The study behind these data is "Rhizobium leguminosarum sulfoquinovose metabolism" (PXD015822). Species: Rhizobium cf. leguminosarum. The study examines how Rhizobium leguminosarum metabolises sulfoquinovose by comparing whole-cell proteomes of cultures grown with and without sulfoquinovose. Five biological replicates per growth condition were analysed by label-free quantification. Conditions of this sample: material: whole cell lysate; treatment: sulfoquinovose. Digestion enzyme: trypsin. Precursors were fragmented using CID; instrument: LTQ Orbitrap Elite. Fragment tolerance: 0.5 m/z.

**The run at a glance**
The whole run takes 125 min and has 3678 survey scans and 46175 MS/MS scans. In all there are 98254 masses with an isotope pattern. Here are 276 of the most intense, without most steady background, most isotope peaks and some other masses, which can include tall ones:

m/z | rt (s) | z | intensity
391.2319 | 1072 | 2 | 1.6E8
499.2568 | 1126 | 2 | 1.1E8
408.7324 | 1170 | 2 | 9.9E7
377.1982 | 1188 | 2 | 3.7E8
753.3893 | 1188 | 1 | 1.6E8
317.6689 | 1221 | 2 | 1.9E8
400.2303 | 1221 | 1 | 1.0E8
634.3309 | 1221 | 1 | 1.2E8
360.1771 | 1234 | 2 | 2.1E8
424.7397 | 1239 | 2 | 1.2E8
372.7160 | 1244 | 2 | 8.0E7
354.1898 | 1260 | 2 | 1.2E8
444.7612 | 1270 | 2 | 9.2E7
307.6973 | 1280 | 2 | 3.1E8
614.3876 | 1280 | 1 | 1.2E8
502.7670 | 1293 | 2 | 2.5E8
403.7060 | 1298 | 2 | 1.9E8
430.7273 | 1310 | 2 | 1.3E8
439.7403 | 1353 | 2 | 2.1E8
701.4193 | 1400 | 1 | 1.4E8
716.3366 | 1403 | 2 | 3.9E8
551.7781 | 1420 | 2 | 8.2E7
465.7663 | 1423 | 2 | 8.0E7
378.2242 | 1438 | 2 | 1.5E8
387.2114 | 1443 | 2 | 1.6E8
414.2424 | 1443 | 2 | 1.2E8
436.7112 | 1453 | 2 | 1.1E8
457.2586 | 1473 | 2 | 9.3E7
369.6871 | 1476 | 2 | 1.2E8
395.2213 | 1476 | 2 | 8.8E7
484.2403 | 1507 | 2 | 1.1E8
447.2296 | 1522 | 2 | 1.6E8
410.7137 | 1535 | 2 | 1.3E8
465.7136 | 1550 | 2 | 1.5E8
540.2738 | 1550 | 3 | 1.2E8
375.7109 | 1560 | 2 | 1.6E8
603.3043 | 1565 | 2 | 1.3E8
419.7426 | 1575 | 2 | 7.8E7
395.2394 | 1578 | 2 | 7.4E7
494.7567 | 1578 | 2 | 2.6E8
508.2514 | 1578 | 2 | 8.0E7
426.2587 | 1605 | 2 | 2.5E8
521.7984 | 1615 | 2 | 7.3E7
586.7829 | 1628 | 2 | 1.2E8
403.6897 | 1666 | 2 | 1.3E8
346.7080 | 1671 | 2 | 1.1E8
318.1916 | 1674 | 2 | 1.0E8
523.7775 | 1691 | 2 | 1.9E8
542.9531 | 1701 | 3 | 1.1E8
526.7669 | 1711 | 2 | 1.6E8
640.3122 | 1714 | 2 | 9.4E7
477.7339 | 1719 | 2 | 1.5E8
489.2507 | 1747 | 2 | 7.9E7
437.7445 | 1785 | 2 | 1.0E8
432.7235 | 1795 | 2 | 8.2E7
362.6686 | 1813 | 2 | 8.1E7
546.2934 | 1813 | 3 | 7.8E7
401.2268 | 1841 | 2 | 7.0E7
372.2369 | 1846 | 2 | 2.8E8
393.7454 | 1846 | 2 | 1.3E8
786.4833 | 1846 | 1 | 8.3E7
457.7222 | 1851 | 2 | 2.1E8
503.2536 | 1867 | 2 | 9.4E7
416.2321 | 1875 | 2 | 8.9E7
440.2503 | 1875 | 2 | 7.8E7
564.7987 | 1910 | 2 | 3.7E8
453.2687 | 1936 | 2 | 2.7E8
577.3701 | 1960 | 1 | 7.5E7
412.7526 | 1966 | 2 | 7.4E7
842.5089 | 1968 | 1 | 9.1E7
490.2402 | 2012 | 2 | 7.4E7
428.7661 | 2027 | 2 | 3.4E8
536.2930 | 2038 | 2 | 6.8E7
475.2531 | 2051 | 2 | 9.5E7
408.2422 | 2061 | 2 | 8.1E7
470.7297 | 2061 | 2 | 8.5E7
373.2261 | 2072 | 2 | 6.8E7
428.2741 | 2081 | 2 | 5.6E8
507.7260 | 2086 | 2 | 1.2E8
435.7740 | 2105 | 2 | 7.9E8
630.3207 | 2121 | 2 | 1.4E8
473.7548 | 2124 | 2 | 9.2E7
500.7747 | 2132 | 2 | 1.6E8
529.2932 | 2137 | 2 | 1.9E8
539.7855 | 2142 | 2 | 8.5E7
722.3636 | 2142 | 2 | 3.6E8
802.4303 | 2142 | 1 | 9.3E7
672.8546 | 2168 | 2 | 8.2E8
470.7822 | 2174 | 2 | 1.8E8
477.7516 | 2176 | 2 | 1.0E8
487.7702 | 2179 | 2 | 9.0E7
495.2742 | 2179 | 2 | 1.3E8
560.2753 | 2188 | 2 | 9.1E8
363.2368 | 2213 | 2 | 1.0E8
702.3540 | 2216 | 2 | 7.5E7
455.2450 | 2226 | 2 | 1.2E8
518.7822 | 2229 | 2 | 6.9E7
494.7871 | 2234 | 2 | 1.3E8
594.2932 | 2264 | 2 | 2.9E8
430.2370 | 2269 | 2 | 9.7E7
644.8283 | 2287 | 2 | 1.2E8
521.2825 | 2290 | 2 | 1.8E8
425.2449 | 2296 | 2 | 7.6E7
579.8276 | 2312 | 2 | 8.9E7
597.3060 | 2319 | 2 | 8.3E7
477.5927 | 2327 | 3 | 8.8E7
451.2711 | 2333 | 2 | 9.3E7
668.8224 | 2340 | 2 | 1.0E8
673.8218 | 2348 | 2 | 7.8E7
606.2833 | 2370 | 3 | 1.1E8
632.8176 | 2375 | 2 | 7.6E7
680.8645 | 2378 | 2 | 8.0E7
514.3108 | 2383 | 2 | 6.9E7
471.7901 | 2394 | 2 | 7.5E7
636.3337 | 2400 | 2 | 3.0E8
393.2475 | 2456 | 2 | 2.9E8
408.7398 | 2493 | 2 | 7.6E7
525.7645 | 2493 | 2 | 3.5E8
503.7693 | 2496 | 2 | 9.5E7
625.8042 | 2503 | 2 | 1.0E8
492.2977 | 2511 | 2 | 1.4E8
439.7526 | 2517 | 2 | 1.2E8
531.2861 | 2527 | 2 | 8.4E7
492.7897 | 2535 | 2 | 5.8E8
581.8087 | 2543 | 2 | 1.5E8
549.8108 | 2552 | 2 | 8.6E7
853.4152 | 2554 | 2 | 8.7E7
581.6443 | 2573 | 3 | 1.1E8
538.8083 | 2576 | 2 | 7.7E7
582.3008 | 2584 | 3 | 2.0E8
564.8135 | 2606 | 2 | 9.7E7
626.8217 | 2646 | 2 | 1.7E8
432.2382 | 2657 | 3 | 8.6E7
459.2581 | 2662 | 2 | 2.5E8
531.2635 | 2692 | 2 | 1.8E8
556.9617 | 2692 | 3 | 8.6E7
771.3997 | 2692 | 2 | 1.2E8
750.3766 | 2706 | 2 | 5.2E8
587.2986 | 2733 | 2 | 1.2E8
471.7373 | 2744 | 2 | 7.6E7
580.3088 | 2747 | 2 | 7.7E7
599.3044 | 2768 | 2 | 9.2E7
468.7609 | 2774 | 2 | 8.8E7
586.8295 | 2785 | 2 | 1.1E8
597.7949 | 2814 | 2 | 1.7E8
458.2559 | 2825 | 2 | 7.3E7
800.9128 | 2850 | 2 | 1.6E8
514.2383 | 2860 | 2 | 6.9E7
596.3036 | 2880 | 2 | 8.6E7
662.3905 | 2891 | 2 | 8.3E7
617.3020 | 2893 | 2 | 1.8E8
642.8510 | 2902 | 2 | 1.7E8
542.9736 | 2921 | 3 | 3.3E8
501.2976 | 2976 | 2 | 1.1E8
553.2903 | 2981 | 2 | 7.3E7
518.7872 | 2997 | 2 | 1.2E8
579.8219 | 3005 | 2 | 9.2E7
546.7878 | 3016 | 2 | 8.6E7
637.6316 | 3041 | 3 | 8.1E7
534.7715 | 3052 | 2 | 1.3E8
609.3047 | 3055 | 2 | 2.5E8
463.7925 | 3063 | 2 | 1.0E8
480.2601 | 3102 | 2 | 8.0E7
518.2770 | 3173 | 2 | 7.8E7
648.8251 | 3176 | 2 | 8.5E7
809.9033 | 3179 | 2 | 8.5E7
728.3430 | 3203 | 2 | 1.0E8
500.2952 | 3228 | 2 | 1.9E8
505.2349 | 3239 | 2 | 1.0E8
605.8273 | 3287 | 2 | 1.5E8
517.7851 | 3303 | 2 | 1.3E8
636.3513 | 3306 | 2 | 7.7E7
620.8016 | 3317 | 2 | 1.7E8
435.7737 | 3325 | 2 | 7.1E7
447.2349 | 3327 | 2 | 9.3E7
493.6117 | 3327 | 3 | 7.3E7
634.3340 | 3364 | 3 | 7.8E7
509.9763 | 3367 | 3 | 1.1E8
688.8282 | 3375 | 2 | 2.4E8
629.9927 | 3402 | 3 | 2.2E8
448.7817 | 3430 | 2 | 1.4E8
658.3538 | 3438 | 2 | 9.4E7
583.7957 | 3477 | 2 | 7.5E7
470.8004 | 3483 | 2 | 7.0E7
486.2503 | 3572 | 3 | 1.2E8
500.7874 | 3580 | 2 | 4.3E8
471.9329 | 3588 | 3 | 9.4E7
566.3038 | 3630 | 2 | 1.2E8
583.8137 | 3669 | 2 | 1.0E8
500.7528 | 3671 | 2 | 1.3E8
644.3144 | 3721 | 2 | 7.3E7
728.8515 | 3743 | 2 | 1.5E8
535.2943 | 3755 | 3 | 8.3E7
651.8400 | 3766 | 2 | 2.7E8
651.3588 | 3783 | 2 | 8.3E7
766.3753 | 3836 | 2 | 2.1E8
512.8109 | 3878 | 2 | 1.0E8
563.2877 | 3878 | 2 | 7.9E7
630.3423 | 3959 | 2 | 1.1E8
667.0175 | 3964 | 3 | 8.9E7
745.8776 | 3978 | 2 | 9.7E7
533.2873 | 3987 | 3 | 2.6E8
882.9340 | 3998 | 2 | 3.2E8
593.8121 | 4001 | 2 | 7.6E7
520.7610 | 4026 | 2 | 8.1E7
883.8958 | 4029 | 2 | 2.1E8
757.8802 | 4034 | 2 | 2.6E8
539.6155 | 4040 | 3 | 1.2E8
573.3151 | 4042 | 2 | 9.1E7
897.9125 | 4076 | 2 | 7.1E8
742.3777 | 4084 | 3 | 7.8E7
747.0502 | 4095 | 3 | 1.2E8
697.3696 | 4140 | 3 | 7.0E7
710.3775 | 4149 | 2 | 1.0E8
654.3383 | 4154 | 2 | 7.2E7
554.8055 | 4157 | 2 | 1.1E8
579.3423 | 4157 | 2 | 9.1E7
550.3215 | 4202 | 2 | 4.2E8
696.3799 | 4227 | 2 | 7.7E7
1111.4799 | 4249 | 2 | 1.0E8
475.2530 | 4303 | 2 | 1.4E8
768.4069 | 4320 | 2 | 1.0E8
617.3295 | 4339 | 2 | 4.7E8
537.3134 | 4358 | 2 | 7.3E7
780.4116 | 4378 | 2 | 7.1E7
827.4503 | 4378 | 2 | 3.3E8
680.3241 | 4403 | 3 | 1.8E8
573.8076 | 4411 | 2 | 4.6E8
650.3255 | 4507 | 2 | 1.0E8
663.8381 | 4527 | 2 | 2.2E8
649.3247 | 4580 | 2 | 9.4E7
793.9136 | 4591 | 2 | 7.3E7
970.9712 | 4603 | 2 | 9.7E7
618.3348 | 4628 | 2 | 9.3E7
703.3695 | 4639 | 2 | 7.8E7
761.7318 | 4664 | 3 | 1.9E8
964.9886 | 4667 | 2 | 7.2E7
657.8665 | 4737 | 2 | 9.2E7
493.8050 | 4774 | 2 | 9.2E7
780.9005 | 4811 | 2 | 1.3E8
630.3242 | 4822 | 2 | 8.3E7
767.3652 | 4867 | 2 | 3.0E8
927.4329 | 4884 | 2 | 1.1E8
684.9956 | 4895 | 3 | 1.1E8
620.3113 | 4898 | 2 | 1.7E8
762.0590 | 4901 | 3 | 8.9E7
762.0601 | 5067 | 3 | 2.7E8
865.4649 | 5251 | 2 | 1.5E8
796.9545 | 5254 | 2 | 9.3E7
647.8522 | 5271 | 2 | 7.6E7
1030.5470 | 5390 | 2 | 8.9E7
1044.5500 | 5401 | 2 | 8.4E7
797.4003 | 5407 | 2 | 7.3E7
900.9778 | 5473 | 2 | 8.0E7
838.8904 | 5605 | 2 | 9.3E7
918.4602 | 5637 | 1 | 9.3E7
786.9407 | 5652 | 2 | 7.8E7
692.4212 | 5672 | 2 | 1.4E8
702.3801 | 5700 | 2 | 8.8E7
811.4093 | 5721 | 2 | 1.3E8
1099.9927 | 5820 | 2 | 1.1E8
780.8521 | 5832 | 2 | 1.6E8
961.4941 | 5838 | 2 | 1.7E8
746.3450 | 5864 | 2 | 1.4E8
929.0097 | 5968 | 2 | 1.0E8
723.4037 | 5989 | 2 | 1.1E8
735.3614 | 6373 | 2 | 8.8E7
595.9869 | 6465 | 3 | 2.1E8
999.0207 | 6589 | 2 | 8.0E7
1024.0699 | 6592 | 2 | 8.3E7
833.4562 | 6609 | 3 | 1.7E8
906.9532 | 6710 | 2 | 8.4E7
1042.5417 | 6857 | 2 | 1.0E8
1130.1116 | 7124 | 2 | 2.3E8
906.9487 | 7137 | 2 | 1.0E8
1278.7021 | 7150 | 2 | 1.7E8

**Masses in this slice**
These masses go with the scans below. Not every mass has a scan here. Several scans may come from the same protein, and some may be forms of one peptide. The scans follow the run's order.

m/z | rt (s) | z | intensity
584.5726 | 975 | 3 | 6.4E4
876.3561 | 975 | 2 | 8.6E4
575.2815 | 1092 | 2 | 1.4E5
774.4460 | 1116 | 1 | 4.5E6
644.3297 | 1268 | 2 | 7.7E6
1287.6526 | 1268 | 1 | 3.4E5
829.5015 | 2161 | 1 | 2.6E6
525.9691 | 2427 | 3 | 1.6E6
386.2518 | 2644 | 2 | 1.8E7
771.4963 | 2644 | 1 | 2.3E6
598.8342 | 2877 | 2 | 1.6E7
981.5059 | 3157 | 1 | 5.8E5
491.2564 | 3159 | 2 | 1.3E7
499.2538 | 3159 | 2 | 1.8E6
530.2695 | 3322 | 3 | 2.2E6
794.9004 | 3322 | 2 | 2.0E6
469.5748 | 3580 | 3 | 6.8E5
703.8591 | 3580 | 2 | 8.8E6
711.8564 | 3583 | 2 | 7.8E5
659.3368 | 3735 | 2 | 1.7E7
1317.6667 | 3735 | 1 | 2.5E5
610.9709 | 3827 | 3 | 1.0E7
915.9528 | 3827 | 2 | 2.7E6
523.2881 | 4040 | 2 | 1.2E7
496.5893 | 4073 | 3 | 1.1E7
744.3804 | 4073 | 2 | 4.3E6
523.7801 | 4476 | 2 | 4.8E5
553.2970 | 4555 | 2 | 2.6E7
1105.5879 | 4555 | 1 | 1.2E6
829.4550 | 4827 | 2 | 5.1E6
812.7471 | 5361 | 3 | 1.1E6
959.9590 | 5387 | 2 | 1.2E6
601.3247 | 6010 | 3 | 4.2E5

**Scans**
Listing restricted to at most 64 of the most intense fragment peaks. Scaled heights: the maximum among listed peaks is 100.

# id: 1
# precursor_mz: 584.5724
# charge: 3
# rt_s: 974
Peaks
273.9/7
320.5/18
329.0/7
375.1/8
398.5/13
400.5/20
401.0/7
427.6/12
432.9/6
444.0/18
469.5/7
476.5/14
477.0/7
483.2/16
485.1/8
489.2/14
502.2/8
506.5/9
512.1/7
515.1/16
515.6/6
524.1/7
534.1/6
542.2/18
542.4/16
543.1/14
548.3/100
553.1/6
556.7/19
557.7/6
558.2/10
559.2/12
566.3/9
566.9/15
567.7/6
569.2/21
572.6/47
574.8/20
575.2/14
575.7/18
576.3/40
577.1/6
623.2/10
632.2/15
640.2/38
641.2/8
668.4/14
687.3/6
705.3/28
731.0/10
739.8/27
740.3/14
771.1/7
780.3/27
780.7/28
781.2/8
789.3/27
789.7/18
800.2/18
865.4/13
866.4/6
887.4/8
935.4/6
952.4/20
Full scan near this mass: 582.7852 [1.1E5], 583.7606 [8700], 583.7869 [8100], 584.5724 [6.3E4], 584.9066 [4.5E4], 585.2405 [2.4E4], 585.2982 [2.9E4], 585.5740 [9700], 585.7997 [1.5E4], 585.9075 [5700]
Assignments: 375.1 = y3, 489.2 = y4, 576.3 = y5, 705.3 = y6, 865.4 = y7, 952.4 = y8, 556.7 = y9²⁺, 512.1 = b5, 569.2 = b6, 640.2 = b7, 800.2 = b8, 400.5 = b8²⁺, 444.0 = b9²⁺, 524.1 = b10²⁺, 632.2 = b12²⁺, 739.8 = b14²⁺, 789.3 = b15²⁺, 687.3 = y6-H2O, 515.1 = b10-H2O²⁺, 780.3 = b15-H2O²⁺, 623.2 = b12-H2O²⁺ or b7-NH3, 577.1 = y5+i, 641.2 = b7+i, 866.4 = y7+i
Putative IDs: {"HDTSAGAC(cam)SC(cam)ESNTVR": 0.99}

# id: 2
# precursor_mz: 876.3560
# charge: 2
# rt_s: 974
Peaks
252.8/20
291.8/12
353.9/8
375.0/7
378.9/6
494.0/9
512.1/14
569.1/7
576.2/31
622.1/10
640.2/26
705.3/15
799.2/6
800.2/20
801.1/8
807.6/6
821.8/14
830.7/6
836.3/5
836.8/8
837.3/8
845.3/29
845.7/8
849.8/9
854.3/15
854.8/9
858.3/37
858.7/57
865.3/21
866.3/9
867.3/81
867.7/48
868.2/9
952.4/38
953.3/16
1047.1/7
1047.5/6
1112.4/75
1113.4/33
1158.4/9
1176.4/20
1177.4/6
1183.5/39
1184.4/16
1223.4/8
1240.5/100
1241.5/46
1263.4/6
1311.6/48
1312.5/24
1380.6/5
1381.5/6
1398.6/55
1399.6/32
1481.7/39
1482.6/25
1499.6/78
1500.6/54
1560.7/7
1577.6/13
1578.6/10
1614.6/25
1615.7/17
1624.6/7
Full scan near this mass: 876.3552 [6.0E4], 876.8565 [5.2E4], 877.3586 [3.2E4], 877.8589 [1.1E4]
Same neutral mass as scan 1, at another charge and at about the same time. Recurring here: that scan's b6, b7, b8, y3, y5, y6, y7 and y8.
Assignments: 375.0 = y3, 576.2 = y5, 705.3 = y6, 865.3 = y7, 952.4 = y8, 1112.4 = y9, 1183.5 = y10, 1240.5 = y11, 1311.6 = y12, 1398.6 = y13, 1499.6 = y14, 1614.6 = y15, 252.8 = b2, 353.9 = b3, 512.1 = b5, 569.1 = b6, 640.2 = b7, 800.2 = b8, 1047.1 = b10, 1176.4 = b11, 1263.4 = b12, 1577.6 = b15, 1223.4 = y11-NH3, 1380.6 = y13-H2O, 1381.5 = y13-NH3, 494.0 = b5-H2O, 622.1 = b7-H2O, 1158.4 = b11-H2O, 1560.7 = b15-NH3, 867.3 = precursor-H2O²⁺, 801.1 = b8+i, 866.3 = y7+i, 953.3 = y8+i, 1113.4 = y9+i, 1177.4 = b11+i, 1184.4 = y10+i, 1241.5 = y11+i, 1312.5 = y12+i, 1399.6 = y13+i, 1500.6 = y14+i, 1578.6 = b15+i, 1615.7 = y15+i
Putative IDs: {"HDTSAGAC(cam)SC(cam)ESNTVR": 0.99}

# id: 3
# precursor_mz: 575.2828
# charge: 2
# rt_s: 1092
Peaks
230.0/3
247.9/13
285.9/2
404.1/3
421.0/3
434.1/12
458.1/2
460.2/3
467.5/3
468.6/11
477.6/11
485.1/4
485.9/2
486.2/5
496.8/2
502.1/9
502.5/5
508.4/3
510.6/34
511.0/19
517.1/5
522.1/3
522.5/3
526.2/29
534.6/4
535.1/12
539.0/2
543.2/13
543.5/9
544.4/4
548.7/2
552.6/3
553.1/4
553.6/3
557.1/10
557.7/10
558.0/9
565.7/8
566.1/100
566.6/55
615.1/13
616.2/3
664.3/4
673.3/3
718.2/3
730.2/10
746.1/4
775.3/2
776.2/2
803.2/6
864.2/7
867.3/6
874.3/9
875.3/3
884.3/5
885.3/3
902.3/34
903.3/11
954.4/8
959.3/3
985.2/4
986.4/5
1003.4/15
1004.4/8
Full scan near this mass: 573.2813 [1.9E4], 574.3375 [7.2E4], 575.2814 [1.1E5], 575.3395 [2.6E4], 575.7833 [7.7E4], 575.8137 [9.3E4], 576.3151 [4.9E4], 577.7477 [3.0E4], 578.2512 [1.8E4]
Assignments: 247.9 = y2, 404.1 = y4, 535.1 = y5, 664.3 = y6, 864.2 = y8, 510.6 = y9²⁺, 285.9 = b2, 486.2 = b4, 615.1 = b5, 746.1 = b6, 803.2 = b7, 902.3 = b8, 230.0 = y2-H2O, 517.1 = y5-H2O, 776.2 = y7-NH3, 884.3 = b8-H2O, 985.2 = b9-H2O, 986.4 = b9-NH3, 458.1 = a4, 874.3 = a8, 1003.4 = b9 or y9-NH3, 566.1 = precursor-H2O²⁺, 616.2 = b5+i, 903.3 = b8+i
Putative IDs: {"ERAEEMGVTK": 0.99}

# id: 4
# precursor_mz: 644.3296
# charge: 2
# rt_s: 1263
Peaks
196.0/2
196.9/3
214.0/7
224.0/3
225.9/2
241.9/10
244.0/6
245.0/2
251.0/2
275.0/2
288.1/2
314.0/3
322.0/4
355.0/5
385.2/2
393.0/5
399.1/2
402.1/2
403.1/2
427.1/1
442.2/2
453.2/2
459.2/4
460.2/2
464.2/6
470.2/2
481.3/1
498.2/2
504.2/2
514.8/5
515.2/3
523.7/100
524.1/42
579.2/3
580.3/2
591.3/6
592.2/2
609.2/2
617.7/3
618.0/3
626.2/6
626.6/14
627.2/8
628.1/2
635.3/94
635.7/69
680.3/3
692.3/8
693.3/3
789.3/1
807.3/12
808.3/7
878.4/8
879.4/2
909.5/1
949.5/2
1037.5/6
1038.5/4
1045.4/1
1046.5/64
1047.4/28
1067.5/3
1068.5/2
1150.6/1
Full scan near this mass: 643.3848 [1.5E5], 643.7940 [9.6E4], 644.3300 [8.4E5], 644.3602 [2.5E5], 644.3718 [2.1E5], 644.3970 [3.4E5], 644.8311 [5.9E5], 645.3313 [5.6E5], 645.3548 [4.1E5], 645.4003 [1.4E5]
Assignments: 504.2 = y5, 591.3 = y6, 692.3 = y7, 807.3 = y8, 878.4 = y9, 1046.5 = y11, 523.7 = y11²⁺, 385.2 = y4-H2O, 514.8 = y11-H2O²⁺, 224.0 = b2-H2O, 464.2 = b5-NH3, 579.2 = b6-NH3, 680.3 = b7-NH3, 1067.5 = b11-NH3, 635.3 = precursor-H2O²⁺, 580.3 = b6-NH3+i, 592.2 = y6+i, 693.3 = y7+i, 808.3 = y8+i, 879.4 = y9+i, 1047.4 = y11+i, 1068.5 = b11-NH3+i
Putative IDs: {"QLPAADTSTQAGK": 0.99}

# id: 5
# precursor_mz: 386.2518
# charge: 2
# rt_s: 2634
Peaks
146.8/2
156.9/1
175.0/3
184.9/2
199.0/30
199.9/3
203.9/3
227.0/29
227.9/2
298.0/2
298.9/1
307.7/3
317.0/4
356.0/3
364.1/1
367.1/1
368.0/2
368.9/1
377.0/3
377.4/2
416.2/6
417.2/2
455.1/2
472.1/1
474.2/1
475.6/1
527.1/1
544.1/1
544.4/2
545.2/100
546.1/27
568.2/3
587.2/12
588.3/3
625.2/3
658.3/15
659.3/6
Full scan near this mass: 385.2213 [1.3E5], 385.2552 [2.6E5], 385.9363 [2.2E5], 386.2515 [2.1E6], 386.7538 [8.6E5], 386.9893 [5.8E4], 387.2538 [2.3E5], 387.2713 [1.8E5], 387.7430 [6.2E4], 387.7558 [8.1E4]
Assignments: 146.8 = y1, 203.9 = y2, 317.0 = y3, 416.2 = y4, 545.2 = y5, 658.3 = y6, 227.0 = b2, 356.0 = b3, 455.1 = b4, 568.2 = b5, 625.2 = b6, 199.0 = a2, 417.2 = y4+i, 546.1 = y5+i, 659.3 = y6+i
Putative IDs: {"LLEVIGK": 0.99}

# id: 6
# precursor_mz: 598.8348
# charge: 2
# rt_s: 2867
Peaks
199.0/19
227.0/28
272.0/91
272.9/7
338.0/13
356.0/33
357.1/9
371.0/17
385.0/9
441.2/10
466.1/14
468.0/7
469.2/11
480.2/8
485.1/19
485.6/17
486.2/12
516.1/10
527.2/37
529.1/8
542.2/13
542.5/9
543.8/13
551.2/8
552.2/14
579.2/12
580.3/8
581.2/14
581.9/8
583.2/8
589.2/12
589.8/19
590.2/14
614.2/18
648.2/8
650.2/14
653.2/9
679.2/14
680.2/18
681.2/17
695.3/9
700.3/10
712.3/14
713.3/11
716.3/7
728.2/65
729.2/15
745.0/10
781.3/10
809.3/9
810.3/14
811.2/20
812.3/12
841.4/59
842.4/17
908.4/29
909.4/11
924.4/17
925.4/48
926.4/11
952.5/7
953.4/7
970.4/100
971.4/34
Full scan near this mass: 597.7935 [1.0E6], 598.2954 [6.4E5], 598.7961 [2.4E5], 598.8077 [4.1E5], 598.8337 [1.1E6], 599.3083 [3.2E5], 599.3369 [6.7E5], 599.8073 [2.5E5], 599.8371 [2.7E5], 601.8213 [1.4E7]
Assignments: 272.0 = y2, 371.0 = y3, 485.1 = y4, 614.2 = y5, 728.2 = y6, 841.4 = y7, 970.4 = y8, 485.6 = y8²⁺, 542.2 = y9²⁺, 227.0 = b2, 356.0 = b3, 469.2 = b4, 583.2 = b5, 712.3 = b6, 925.4 = b8, 468.0 = y4-NH3, 952.5 = y8-H2O, 953.4 = y8-NH3, 338.0 = b3-H2O, 695.3 = b6-NH3, 908.4 = b8-NH3, 199.0 = a2, 441.2 = a4, 589.8 = precursor-H2O²⁺, 357.1 = b3+i, 729.2 = y6+i, 842.4 = y7+i, 909.4 = b8-NH3+i, 926.4 = b8+i, 971.4 = y8+i
Putative IDs: {"IIEINENVPR": 0.50, "ILEINENVPR": 0.50}
The I/L forms fit the peaks equally well.

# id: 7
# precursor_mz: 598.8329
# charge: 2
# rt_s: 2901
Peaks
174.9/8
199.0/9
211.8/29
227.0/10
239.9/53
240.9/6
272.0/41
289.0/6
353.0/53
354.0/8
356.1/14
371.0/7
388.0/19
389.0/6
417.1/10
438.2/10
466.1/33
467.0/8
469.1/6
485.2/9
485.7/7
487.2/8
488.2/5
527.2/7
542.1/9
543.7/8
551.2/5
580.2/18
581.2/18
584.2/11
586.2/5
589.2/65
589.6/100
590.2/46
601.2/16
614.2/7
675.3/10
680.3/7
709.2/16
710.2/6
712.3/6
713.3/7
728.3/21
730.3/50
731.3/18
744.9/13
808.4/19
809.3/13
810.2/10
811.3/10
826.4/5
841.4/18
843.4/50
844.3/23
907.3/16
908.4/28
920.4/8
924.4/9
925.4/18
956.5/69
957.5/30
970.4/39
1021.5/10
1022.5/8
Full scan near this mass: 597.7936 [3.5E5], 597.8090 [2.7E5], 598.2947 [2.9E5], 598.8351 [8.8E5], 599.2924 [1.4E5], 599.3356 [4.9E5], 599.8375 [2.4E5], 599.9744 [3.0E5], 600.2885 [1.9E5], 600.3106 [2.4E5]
Assignments: 174.9 = y1, 272.0 = y2, 371.0 = y3, 485.2 = y4, 614.2 = y5, 728.3 = y6, 841.4 = y7, 970.4 = y8, 485.7 = y8²⁺, 542.1 = y9²⁺, 227.0 = b2, 356.1 = b3, 469.1 = b4, 712.3 = b6, 826.4 = b7, 925.4 = b8, 808.4 = b7-H2O, 907.3 = b8-H2O, 908.4 = b8-NH3, 199.0 = a2, 589.6 = precursor-H2O²⁺
Putative IDs: {"IIEINENVPR": 0.50, "ILEINENVPR": 0.50}
The I/L forms fit the peaks equally well.

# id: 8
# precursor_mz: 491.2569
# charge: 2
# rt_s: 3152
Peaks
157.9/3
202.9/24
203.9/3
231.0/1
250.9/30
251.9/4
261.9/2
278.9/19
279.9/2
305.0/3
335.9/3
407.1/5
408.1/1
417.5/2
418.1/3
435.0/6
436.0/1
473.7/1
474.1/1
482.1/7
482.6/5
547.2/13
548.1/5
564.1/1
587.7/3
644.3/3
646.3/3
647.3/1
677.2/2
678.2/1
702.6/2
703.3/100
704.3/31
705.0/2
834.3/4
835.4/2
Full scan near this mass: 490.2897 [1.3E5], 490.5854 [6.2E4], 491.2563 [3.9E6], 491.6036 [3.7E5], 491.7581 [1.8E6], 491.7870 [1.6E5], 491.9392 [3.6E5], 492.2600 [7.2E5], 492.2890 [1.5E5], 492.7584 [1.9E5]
Assignments: 305.0 = y3, 418.1 = y4, 547.2 = y5, 646.3 = y6, 703.3 = y7, 834.3 = y8, 417.5 = y8²⁺, 278.9 = b2, 335.9 = b3, 435.0 = b4, 564.1 = b5, 677.2 = b6, 250.9 = a2, 407.1 = a4, 482.1 = precursor-H2O²⁺, 436.0 = b4+i, 548.1 = y5+i, 647.3 = y6+i, 678.2 = b6+i, 704.3 = y7+i
Putative IDs: {"FMGVEITGK": 0.99}

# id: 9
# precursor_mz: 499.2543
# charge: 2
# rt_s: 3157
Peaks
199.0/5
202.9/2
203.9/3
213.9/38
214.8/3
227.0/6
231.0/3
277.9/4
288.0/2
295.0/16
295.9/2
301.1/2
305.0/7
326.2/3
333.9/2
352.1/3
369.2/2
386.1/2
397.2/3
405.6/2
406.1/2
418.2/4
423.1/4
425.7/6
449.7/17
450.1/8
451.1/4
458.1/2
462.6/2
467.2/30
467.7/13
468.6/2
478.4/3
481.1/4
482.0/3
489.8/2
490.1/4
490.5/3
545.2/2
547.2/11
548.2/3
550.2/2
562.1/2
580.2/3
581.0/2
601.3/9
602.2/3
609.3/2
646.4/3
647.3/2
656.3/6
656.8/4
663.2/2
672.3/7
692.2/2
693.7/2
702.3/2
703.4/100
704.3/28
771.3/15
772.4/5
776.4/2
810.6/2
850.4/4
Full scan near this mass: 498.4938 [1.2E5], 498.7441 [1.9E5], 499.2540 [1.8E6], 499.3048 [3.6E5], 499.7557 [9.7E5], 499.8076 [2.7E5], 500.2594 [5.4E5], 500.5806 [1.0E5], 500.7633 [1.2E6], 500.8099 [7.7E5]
Against scan 8, this peptide measures about 15.99 Da heavier. Recurring here: that scan's y3, y4, y5, y6 and y7. Moved by the same mass: scan 8's b2 to 295.0, b3 to 352.1, b4 to 451.1, b5 to 580.2, y8 to 850.4.
Assignments: 203.9 = y2, 305.0 = y3, 418.2 = y4, 547.2 = y5, 646.4 = y6, 703.4 = y7, 850.4 = y8, 425.7 = y8²⁺, 295.0 = b2, 352.1 = b3, 451.1 = b4, 580.2 = b5, 333.9 = b3-H2O, 423.1 = a4, 548.2 = y5+i, 704.3 = y7+i
Putative IDs: {"FM(ox)GVEITGK": 0.99}

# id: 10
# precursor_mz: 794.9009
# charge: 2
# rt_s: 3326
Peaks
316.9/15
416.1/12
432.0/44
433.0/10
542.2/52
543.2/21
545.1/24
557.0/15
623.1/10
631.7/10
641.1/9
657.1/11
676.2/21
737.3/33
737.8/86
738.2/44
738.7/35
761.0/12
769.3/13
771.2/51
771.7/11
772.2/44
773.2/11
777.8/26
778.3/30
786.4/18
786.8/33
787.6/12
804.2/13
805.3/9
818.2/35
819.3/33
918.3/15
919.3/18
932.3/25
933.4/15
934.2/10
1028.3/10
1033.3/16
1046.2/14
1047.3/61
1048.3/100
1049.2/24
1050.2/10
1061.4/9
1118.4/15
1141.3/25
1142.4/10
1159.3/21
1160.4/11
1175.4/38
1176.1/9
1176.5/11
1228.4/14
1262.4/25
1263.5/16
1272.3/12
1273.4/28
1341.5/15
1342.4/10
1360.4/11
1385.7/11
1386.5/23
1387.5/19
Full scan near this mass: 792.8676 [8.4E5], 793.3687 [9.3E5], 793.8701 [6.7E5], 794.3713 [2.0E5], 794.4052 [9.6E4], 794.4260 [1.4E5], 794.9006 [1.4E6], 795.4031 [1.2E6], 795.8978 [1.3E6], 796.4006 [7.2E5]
Assignments: 316.9 = y3, 542.2 = y5, 818.2 = y7, 737.8 = y13²⁺, 557.0 = b5, 771.2 = b7, 918.3 = b8, 1047.3 = b9, 1272.3 = b11, 1385.7 = b12, 786.8 = precursor-NH3²⁺, 543.2 = y5+i
Putative IDs: {"DRGVEVDFEPQLGK": 0.99}

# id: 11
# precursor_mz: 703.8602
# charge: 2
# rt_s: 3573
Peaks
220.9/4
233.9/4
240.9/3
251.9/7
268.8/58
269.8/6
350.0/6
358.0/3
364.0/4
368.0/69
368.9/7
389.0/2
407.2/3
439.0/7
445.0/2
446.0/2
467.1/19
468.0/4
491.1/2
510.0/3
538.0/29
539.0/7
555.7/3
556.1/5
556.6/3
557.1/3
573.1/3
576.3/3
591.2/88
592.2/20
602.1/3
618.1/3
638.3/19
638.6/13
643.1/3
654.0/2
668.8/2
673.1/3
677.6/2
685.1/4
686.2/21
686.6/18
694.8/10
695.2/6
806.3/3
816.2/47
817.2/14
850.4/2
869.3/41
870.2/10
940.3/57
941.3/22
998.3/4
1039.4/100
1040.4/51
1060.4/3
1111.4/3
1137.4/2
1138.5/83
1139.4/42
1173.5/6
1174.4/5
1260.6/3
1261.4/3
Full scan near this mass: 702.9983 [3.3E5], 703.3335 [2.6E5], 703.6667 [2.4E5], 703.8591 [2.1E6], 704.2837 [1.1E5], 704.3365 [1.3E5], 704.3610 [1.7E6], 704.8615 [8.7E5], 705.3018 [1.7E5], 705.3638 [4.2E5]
Assignments: 233.9 = y2, 591.2 = y5, 869.3 = y7, 940.3 = y8, 1039.4 = y9, 1138.5 = y10, 638.3 = y11²⁺, 268.8 = b2, 368.0 = b3, 467.1 = b4, 538.0 = b5, 816.2 = b7, 1060.4 = b9, 1173.5 = b10, 1260.6 = b11, 573.1 = y5-H2O, 350.0 = b3-H2O, 240.9 = a2, 694.8 = precursor-H2O²⁺, 368.9 = b3+i, 468.0 = b4+i, 539.0 = b5+i, 592.2 = y5+i, 817.2 = b7+i, 870.2 = y7+i, 941.3 = y8+i, 1040.4 = y9+i, 1139.4 = y10+i, 1174.4 = b10+i
Putative IDs: {"MHVVAYDPFLSK": 0.99}

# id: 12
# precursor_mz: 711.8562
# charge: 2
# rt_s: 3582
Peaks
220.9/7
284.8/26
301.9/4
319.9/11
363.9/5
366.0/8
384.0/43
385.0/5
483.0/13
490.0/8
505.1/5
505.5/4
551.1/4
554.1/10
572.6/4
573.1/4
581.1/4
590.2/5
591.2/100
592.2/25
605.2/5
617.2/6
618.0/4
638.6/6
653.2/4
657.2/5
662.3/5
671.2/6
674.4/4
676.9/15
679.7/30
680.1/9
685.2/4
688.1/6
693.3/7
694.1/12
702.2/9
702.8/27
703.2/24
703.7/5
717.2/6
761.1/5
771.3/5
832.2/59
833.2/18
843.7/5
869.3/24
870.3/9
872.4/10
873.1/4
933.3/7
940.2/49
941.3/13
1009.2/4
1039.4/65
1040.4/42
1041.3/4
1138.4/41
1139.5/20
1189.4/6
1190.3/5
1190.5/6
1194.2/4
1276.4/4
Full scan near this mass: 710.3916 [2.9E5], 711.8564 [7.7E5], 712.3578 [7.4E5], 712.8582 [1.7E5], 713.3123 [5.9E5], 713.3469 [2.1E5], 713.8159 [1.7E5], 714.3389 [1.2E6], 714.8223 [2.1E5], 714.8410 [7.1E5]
Against scan 11, the neutral mass is about 15.99 Da heavier. Recurring here: scan 11's y5, y7, y8, y9 and y10. Moved by the same mass: that scan's b2 to 284.8, b3 to 384.0, b4 to 483.0, b5 to 554.1, b7 to 832.2.
Assignments: 591.2 = y5, 869.3 = y7, 940.2 = y8, 1039.4 = y9, 1138.4 = y10, 284.8 = b2, 384.0 = b3, 483.0 = b4, 554.1 = b5, 717.2 = b6, 832.2 = b7, 1189.4 = b10, 1276.4 = b11, 573.1 = y5-H2O, 688.1 = y6-H2O, 366.0 = b3-H2O, 702.8 = precursor-H2O²⁺, 385.0 = b3+i, 592.2 = y5+i, 833.2 = b7+i, 870.3 = y7+i, 941.3 = y8+i, 1040.4 = y9+i, 1139.5 = y10+i, 1190.3 = b10+i
Putative IDs: {"M(ox)HVVAYDPFLSK": 0.99}

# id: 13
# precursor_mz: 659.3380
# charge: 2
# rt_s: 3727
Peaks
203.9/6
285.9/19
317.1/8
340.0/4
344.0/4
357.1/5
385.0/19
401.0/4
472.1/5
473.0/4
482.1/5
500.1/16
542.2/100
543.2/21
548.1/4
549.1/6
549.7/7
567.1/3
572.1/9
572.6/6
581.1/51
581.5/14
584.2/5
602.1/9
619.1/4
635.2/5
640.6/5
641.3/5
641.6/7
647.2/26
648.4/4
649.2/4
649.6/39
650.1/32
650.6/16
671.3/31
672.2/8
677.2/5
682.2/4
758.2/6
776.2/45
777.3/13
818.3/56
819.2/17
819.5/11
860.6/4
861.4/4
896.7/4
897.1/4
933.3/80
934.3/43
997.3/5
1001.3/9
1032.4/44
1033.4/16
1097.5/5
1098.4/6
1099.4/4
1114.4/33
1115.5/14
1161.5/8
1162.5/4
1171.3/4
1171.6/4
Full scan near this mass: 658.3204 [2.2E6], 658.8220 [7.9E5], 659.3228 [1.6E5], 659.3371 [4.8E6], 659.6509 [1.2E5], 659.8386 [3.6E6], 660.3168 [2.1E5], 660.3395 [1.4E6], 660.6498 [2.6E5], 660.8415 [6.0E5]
Against scan 10, the neutral mass is about 271.13 Da lighter. Recurring here: scan 10's y3, y5 and y7. Shifted by that mass: scan 10's b5 to 285.9 (b3 here), b7 to 500.1 (b5 here), b8 to 647.2 (b6 here), b9 to 776.2 (b7 here), b11 to 1001.3 (b9 here).
Assignments: 203.9 = y2, 317.1 = y3, 542.2 = y5, 671.3 = y6, 818.3 = y7, 933.3 = y8, 1032.4 = y9, 1161.5 = y10, 581.1 = y10²⁺, 285.9 = b3, 385.0 = b4, 500.1 = b5, 647.2 = b6, 776.2 = b7, 1001.3 = b9, 1114.4 = b10, 1171.6 = b11, 572.1 = y10-H2O²⁺, 482.1 = b5-H2O, 758.2 = b7-H2O, 1097.5 = b10-NH3, 357.1 = a4, 472.1 = a5, 650.1 = precursor-H2O²⁺, 543.2 = y5+i, 672.2 = y6+i, 777.3 = b7+i, 819.2 = y7+i, 934.3 = y8+i, 1033.4 = y9+i, 1115.5 = b10+i, 1162.5 = y10+i
Putative IDs: {"GVEVDFEPQLGK": 0.99}

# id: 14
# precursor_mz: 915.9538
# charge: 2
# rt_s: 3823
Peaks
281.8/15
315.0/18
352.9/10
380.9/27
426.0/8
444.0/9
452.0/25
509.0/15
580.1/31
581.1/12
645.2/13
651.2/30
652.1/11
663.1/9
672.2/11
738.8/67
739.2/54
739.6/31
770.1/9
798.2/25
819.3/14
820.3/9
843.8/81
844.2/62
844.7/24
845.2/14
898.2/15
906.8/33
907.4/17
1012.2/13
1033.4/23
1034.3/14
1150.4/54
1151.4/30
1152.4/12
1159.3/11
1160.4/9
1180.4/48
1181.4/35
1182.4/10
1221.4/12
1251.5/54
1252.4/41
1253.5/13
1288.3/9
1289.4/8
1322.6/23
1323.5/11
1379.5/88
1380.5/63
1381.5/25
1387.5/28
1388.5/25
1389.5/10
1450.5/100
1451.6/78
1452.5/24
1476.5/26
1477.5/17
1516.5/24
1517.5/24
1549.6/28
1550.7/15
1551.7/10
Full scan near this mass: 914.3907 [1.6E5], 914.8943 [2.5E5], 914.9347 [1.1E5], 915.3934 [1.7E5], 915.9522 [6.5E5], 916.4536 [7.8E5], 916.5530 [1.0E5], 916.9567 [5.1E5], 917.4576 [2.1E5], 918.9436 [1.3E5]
Assignments: 315.0 = y3, 444.0 = y4, 672.2 = y6, 819.3 = y7, 1033.4 = y9, 1180.4 = y10, 1251.5 = y11, 1322.6 = y12, 1379.5 = y13, 1450.5 = y14, 1549.6 = y15, 843.8 = y16²⁺, 281.8 = b3, 380.9 = b4, 452.0 = b5, 509.0 = b6, 580.1 = b7, 651.2 = b8, 798.2 = b9, 1012.2 = b11, 1159.3 = b12, 1288.3 = b13, 1387.5 = b14, 1516.5 = b15, 426.0 = y4-H2O, 906.8 = precursor-H2O²⁺, 581.1 = b7+i, 652.1 = b8+i, 820.3 = y7+i, 1034.3 = y9+i, 1160.4 = b12+i, 1181.4 = y10+i, 1252.4 = y11+i, 1289.4 = b13+i, 1323.5 = y12+i, 1380.5 = y13+i, 1388.5 = b14+i, 1451.6 = y14+i, 1517.5 = b15+i, 1550.7 = y15+i
Putative IDs: {"SGHVAGAAFDVFEVEPAK": 0.99}

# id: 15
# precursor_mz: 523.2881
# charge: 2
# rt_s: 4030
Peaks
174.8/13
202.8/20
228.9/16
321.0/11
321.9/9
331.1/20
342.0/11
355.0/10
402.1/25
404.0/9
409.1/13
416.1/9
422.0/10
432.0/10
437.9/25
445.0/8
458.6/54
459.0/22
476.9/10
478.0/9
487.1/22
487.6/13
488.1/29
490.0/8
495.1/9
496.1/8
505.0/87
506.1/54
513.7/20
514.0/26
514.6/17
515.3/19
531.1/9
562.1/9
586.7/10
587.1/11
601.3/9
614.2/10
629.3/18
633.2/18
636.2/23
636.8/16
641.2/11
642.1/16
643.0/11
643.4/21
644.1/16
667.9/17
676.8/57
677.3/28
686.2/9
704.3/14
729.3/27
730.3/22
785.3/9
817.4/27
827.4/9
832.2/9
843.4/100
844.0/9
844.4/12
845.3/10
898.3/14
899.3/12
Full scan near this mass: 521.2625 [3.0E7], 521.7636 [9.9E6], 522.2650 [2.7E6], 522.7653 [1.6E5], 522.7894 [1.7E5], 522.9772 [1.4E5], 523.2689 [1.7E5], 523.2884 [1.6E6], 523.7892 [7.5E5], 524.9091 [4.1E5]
Assignments: 331.1 = y3, 402.1 = y4, 614.2 = y6, 729.3 = y7, 843.4 = y8, 487.6 = y9²⁺, 202.8 = b2, 432.0 = b4, 531.1 = b5, 644.1 = b6, 404.0 = a4
Putative IDs: {"AMNDVLAALK": 0.99}

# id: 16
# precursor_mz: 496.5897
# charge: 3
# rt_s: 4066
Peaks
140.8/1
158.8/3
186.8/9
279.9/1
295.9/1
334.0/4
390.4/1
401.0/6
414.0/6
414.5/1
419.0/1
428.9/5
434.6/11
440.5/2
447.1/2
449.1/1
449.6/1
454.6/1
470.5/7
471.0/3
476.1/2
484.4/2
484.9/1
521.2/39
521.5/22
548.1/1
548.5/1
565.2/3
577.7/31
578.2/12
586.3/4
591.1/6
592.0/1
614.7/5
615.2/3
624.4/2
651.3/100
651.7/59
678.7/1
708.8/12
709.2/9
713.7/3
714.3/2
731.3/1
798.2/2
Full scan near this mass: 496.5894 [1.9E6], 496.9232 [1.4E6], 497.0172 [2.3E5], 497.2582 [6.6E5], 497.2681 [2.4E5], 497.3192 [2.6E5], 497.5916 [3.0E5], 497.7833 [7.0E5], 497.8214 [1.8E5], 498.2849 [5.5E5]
Assignments: 591.1 = y5, 414.0 = y7²⁺, 470.5 = y8²⁺, 521.2 = y9²⁺, 577.7 = y10²⁺, 651.3 = y11²⁺, 434.6 = y11³⁺, 708.8 = y12²⁺, 186.8 = b2, 334.0 = b3, 447.1 = b4, 476.1 = y4-H2O, 592.0 = y5+i
Putative IDs: {"ADFITLHVPMTDK": 0.99}

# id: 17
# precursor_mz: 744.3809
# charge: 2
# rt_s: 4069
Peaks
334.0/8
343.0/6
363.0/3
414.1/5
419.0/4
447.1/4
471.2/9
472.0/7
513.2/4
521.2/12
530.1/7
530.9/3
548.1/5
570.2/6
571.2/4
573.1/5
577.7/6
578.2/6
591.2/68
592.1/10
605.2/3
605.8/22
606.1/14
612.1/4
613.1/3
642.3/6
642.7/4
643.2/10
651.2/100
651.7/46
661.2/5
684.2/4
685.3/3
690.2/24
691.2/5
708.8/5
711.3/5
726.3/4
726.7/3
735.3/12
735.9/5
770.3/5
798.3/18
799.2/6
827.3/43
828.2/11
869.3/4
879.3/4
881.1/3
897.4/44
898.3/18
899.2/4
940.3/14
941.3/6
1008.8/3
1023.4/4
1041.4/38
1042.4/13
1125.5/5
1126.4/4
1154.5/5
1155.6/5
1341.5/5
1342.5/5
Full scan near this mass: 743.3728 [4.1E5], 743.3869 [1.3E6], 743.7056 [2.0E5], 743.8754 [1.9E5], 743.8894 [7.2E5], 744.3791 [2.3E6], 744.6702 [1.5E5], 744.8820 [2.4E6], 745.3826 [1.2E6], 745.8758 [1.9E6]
The same neutral mass as scan 16, at another charge and at about the same time. Shared peaks include that scan's b3, b4, y5, y7²⁺, y9²⁺, y10²⁺, y11²⁺ and y12²⁺.
Assignments: 363.0 = y3, 591.2 = y5, 690.2 = y6, 827.3 = y7, 414.1 = y7²⁺, 940.3 = y8, 471.2 = y8²⁺, 1041.4 = y9, 521.2 = y9²⁺, 1154.5 = y10, 577.7 = y10²⁺, 651.2 = y11²⁺, 708.8 = y12²⁺, 334.0 = b3, 447.1 = b4, 548.1 = b5, 661.2 = b6, 798.3 = b7, 897.4 = b8, 1125.5 = b10, 1341.5 = b12, 573.1 = y5-H2O, 1023.4 = y9-H2O, 530.1 = b5-H2O, 643.2 = b6-H2O, 879.3 = b8-H2O, 419.0 = a4, 770.3 = a7, 735.3 = precursor-H2O²⁺, 530.9 = b5-H2O+i, 592.1 = y5+i, 691.2 = y6+i, 799.2 = b7+i, 828.2 = y7+i, 898.3 = b8+i, 941.3 = y8+i, 1042.4 = y9+i, 1126.4 = b10+i, 1342.5 = b12+i
Putative IDs: {"ADFITLHVPMTDK": 0.99}

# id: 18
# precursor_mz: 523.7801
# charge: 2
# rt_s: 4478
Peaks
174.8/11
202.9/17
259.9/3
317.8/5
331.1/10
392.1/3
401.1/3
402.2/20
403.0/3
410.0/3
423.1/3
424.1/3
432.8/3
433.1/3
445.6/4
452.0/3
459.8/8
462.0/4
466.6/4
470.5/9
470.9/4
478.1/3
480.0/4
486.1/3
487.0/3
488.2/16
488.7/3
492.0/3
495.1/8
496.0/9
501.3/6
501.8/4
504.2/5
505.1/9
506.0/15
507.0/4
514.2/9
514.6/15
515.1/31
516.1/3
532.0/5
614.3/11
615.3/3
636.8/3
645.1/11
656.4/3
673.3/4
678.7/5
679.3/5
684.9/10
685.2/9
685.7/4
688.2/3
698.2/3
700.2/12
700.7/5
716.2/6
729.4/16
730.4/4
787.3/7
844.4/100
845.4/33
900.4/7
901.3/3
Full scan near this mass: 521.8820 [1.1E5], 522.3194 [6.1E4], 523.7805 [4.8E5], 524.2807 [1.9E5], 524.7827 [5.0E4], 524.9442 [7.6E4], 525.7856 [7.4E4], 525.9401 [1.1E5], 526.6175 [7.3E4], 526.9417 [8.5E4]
Relative to scan 15, the neutral mass is about 0.98 Da heavier. Recurring here: that scan's b2, y3, y4, y6 and y7.
Assignments: 331.1 = y3, 402.2 = y4, 614.3 = y6, 729.4 = y7, 844.4 = y8, 488.2 = y9²⁺, 202.9 = b2, 433.1 = b4, 532.0 = b5, 645.1 = b6, 716.2 = b7, 787.3 = b8, 900.4 = b9, 514.2 = b5-H2O, 698.2 = b7-H2O, 688.2 = a7, 514.6 = precursor-H2O²⁺, 403.0 = y4+i, 615.3 = y6+i, 730.4 = y7+i, 845.4 = y8+i, 901.3 = b9+i
Putative IDs: {"AMN(deam)DVLAALK": 0.99}

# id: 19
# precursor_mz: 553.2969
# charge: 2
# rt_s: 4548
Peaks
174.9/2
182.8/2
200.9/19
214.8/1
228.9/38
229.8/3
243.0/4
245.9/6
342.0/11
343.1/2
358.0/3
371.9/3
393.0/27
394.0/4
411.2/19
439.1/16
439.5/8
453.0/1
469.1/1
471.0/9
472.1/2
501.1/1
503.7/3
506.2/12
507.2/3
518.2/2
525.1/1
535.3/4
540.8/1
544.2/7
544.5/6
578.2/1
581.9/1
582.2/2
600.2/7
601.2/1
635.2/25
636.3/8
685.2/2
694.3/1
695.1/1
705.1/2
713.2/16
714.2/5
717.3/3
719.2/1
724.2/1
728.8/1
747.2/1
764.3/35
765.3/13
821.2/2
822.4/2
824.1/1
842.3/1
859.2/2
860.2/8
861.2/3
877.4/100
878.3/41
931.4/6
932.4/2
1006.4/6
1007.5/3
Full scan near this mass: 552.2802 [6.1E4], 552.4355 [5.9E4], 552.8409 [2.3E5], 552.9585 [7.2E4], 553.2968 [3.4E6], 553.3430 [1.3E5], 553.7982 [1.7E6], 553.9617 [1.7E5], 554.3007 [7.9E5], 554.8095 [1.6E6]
Assignments: 174.9 = y1, 245.9 = y2, 393.0 = y3, 506.2 = y4, 635.2 = y5, 764.3 = y6, 877.4 = y7, 439.1 = y7²⁺, 1006.4 = y8, 503.7 = y8²⁺, 228.9 = b2, 342.0 = b3, 471.0 = b4, 600.2 = b5, 713.2 = b6, 931.4 = b8, 200.9 = a2, 685.2 = a6, 544.2 = precursor-H2O²⁺, 394.0 = y3+i, 472.1 = b4+i, 507.2 = y4+i, 601.2 = b5+i, 636.3 = y5+i, 714.2 = b6+i, 765.3 = y6+i, 878.3 = y7+i, 932.4 = b8+i, 1007.5 = y8+i
Putative IDs: {"VELEELFAR": 0.99}

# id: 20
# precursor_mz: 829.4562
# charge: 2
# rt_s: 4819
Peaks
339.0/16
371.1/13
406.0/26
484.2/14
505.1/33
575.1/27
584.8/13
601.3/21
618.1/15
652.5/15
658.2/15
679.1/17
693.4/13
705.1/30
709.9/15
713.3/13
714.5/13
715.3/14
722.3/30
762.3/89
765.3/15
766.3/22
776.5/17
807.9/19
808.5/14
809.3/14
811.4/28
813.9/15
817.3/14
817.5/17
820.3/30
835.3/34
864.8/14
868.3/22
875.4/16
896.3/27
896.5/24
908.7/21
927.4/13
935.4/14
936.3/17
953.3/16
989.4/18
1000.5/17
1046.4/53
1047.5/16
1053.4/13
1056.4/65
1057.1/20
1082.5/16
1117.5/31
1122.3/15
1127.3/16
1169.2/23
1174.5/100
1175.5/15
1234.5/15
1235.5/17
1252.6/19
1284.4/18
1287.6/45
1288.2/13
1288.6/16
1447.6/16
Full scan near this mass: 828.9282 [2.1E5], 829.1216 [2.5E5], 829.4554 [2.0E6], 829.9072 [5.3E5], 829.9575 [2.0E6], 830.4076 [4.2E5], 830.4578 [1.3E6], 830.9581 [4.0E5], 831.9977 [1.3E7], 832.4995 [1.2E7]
Assignments: 406.0 = y3, 505.1 = y4, 618.1 = y5, 705.1 = y6, 762.3 = y7, 875.4 = y8, 989.4 = y9, 1046.4 = y10, 1117.5 = y11, 1174.5 = y12, 1287.6 = y13, 722.3 = y15²⁺, 371.1 = b4, 484.2 = b5, 896.3 = b10, 953.3 = b11, 1252.6 = b14, 765.3 = b9-H2O, 766.3 = b9-NH3, 935.4 = b11-H2O, 1234.5 = b14-H2O, 1235.5 = b14-NH3, 820.3 = precursor-H2O²⁺, 1047.5 = y10+i, 1175.5 = y12+i
Putative IDs: {"TLGVIGAGNIGSIVC(cam)AR": 0.99}

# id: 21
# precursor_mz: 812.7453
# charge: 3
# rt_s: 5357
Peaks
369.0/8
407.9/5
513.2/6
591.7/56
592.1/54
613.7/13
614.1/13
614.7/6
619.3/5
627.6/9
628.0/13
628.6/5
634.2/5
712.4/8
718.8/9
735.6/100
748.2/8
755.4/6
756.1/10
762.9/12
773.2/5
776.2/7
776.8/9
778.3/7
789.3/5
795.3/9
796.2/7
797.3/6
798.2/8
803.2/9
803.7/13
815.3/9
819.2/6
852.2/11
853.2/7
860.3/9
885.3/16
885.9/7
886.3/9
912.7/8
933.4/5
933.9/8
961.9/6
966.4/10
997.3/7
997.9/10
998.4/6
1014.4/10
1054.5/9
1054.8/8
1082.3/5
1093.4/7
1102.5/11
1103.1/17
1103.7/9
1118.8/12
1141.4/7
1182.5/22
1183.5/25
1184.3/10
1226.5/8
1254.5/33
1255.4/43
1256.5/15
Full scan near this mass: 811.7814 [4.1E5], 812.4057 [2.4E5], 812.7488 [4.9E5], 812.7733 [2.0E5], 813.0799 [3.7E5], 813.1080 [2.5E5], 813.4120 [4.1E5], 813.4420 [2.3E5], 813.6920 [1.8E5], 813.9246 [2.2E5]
Assignments: 885.3 = y8, 1014.4 = y9, 1182.5 = y11, 591.7 = y11²⁺, 961.9 = y17²⁺, 1054.5 = y19²⁺, 1118.8 = y20²⁺, 614.1 = b6, 1141.4 = b10, 1254.5 = b11, 628.0 = b11²⁺, 776.8 = b14²⁺, 860.3 = b16²⁺, 513.2 = y5-H2O, 966.4 = a9, 803.2 = b15-NH3²⁺ or b15-H2O²⁺
Putative IDs: {"SLENAVQDHFIPAEAPWSGIVR": 0.99}

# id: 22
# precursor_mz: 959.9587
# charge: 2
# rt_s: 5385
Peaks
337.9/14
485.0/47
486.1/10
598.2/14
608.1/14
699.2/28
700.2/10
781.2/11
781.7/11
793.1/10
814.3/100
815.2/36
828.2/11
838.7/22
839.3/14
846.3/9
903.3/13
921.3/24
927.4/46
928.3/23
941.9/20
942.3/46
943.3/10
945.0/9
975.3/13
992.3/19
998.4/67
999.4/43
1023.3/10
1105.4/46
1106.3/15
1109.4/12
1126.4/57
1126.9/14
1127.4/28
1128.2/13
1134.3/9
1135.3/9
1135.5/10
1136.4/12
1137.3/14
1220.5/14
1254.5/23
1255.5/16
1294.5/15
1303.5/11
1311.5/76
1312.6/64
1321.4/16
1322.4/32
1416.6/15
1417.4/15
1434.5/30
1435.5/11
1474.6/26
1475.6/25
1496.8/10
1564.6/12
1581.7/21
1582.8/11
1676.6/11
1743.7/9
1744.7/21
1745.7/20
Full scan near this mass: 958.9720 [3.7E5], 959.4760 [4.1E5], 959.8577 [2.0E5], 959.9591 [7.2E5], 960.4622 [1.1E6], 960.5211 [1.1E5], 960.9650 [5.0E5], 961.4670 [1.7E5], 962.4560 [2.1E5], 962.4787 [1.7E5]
Assignments: 485.0 = y3, 598.2 = y4, 699.2 = y5, 814.3 = y6, 927.4 = y7, 998.4 = y8, 1126.4 = y9, 1254.5 = y10, 1311.5 = y11, 1474.6 = y12, 781.7 = y13²⁺, 1676.6 = y14, 838.7 = y14²⁺, 608.1 = b5, 793.1 = b7, 921.3 = b8, 992.3 = b9, 1105.4 = b10, 1220.5 = b11, 1321.4 = b12, 1434.5 = b13, 1581.7 = b14, 1744.7 = b15, 1109.4 = y9-NH3, 1294.5 = y11-NH3, 975.3 = b9-NH3, 1303.5 = b12-H2O, 1416.6 = b13-H2O, 1564.6 = b14-NH3, 903.3 = b8-H2O or y15²⁺, 486.1 = y3+i, 700.2 = y5+i, 815.2 = y6+i, 928.3 = y7+i, 999.4 = y8+i, 1106.3 = b10+i, 1255.5 = y10+i, 1312.6 = y11+i, 1435.5 = b13+i, 1475.6 = y12+i, 1582.8 = b14+i, 1745.7 = b15+i
Putative IDs: {"IEDSYGQQAIDTLFYR": 0.99}

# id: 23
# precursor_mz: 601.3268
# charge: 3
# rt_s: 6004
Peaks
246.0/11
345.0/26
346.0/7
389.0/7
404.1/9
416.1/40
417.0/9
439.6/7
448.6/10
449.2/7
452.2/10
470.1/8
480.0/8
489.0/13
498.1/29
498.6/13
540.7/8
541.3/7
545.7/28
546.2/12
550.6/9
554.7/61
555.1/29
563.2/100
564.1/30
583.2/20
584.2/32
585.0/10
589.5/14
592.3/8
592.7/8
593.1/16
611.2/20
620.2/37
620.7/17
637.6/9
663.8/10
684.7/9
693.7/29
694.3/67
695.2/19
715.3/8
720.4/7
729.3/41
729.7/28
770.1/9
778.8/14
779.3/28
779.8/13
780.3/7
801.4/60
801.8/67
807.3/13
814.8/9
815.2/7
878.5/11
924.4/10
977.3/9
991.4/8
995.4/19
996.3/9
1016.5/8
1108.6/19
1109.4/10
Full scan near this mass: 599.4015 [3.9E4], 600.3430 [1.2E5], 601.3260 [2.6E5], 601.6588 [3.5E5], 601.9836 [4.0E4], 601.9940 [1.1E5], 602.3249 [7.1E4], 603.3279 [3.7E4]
Assignments: 246.0 = y2, 345.0 = y3, 416.1 = y4, 563.2 = y5, 694.3 = y6, 807.3 = y7, 404.1 = y7²⁺, 878.5 = y8, 439.6 = y8²⁺, 991.4 = y9, 801.8 = y15²⁺, 924.4 = b9, 995.4 = b10, 498.1 = b10²⁺, 1108.6 = b11, 554.7 = b11²⁺, 620.2 = b12²⁺, 693.7 = b13²⁺, 729.3 = b14²⁺, 779.3 = b15²⁺, 814.8 = b16²⁺, 545.7 = b11-H2O²⁺, 611.2 = b12-H2O²⁺, 684.7 = b13-H2O²⁺, 720.4 = b14-H2O²⁺, 417.0 = y4+i, 564.1 = y5+i, 695.2 = y6+i, 996.3 = b10+i, 1109.4 = b11+i
Putative IDs: {"SITTAEHAIALMFAVAR": 0.99}

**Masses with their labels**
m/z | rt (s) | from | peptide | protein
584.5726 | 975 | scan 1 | HDTSAGAC(cam)SC(cam)ESNTVR | Urea carboxylase (A0A179BW38)
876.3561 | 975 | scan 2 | HDTSAGAC(cam)SC(cam)ESNTVR | Urea carboxylase (A0A179BW38)
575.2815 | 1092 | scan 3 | ERAEEMGVTK | D-3-phosphoglycerate dehydrogenase (A0A1B1CBH5)
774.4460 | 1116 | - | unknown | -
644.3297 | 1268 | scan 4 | QLPAADTSTQAGK | D-3-phosphoglycerate dehydrogenase (A0A1B1CBH5)
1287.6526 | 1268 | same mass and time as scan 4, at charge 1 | QLPAADTSTQAGK | D-3-phosphoglycerate dehydrogenase (A0A1B1CBH5)
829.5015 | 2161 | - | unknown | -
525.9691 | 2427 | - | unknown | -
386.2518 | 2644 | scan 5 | LLEVIGK | D-3-phosphoglycerate dehydrogenase (A0A1B1CBH5)
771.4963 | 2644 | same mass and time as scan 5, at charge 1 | LLEVIGK | D-3-phosphoglycerate dehydrogenase (A0A1B1CBH5)
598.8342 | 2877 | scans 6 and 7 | IIEINENVPR (I or L uncertain) | SIMPL domain-containing protein (A0A154I7G6)
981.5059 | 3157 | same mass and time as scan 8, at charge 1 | FMGVEITGK | D-3-phosphoglycerate dehydrogenase (A0A1B1CBH5)
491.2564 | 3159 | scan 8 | FMGVEITGK | D-3-phosphoglycerate dehydrogenase (A0A1B1CBH5)
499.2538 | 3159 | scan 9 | FM(ox)GVEITGK | D-3-phosphoglycerate dehydrogenase (A0A1B1CBH5)
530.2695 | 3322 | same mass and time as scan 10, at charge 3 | DRGVEVDFEPQLGK | D-3-phosphoglycerate dehydrogenase (A0A1B1CBH5)
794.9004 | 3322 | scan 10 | DRGVEVDFEPQLGK | D-3-phosphoglycerate dehydrogenase (A0A1B1CBH5)
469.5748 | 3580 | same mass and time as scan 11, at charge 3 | MHVVAYDPFLSK | D-3-phosphoglycerate dehydrogenase (A0A1B1CBH5)
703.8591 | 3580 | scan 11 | MHVVAYDPFLSK | D-3-phosphoglycerate dehydrogenase (A0A1B1CBH5)
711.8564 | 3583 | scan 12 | M(ox)HVVAYDPFLSK | D-3-phosphoglycerate dehydrogenase (A0A1B1CBH5)
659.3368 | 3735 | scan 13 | GVEVDFEPQLGK | D-3-phosphoglycerate dehydrogenase (A0A1B1CBH5)
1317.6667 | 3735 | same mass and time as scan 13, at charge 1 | GVEVDFEPQLGK | D-3-phosphoglycerate dehydrogenase (A0A1B1CBH5)
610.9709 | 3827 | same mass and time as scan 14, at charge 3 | SGHVAGAAFDVFEVEPAK | D-3-phosphoglycerate dehydrogenase (A0A1B1CBH5)
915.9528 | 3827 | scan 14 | SGHVAGAAFDVFEVEPAK | D-3-phosphoglycerate dehydrogenase (A0A1B1CBH5)
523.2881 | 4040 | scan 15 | AMNDVLAALK | SIMPL domain-containing protein (A0A154I7G6)
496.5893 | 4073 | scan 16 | ADFITLHVPMTDK | D-3-phosphoglycerate dehydrogenase (A0A1B1CBH5)
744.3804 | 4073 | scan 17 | ADFITLHVPMTDK | D-3-phosphoglycerate dehydrogenase (A0A1B1CBH5)
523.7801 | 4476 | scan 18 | AMN(deam)DVLAALK | SIMPL domain-containing protein (A0A154I7G6)
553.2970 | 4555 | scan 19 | VELEELFAR | D-3-phosphoglycerate dehydrogenase (A0A1B1CBH5)
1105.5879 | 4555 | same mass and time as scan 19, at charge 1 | VELEELFAR | D-3-phosphoglycerate dehydrogenase (A0A1B1CBH5)
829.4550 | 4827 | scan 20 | TLGVIGAGNIGSIVC(cam)AR | D-3-phosphoglycerate dehydrogenase (A0A1B1CBH5)
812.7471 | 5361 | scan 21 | SLENAVQDHFIPAEAPWSGIVR | Urea carboxylase (A0A179BW38)
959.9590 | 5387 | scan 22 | IEDSYGQQAIDTLFYR | Urea carboxylase (A0A179BW38)
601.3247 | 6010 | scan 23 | SITTAEHAIALMFAVAR | D-3-phosphoglycerate dehydrogenase (A0A1B1CBH5)

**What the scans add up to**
- Scans 1, 2, 21 and 22: 3 peptides of Urea carboxylase (A4U53_16730, A0A179BW38, Rhizobium leguminosarum). These scans cover residues 12-33, 40-55 and 102-117 of its 216 residues.
- Scans 3, 4, 5, 8, 9, 10, 11, 12, 13, 14, 16, 17, 19, 20 and 23: 12 peptides of D-3-phosphoglycerate dehydrogenase (BA011_15860, A0A1B1CBH5, Rhizobium leguminosarum). These scans cover residues 21-34, 39-45, 101-130, 136-161, 167-210 and 249-266 of its 531 residues.
- Scans 6, 7, 15 and 18: 2 peptides of SIMPL domain-containing protein (A4A59_05165, A0A154I7G6, Rhizobium leguminosarum). These scans cover residues 75-84 and 196-205 of its 246 residues.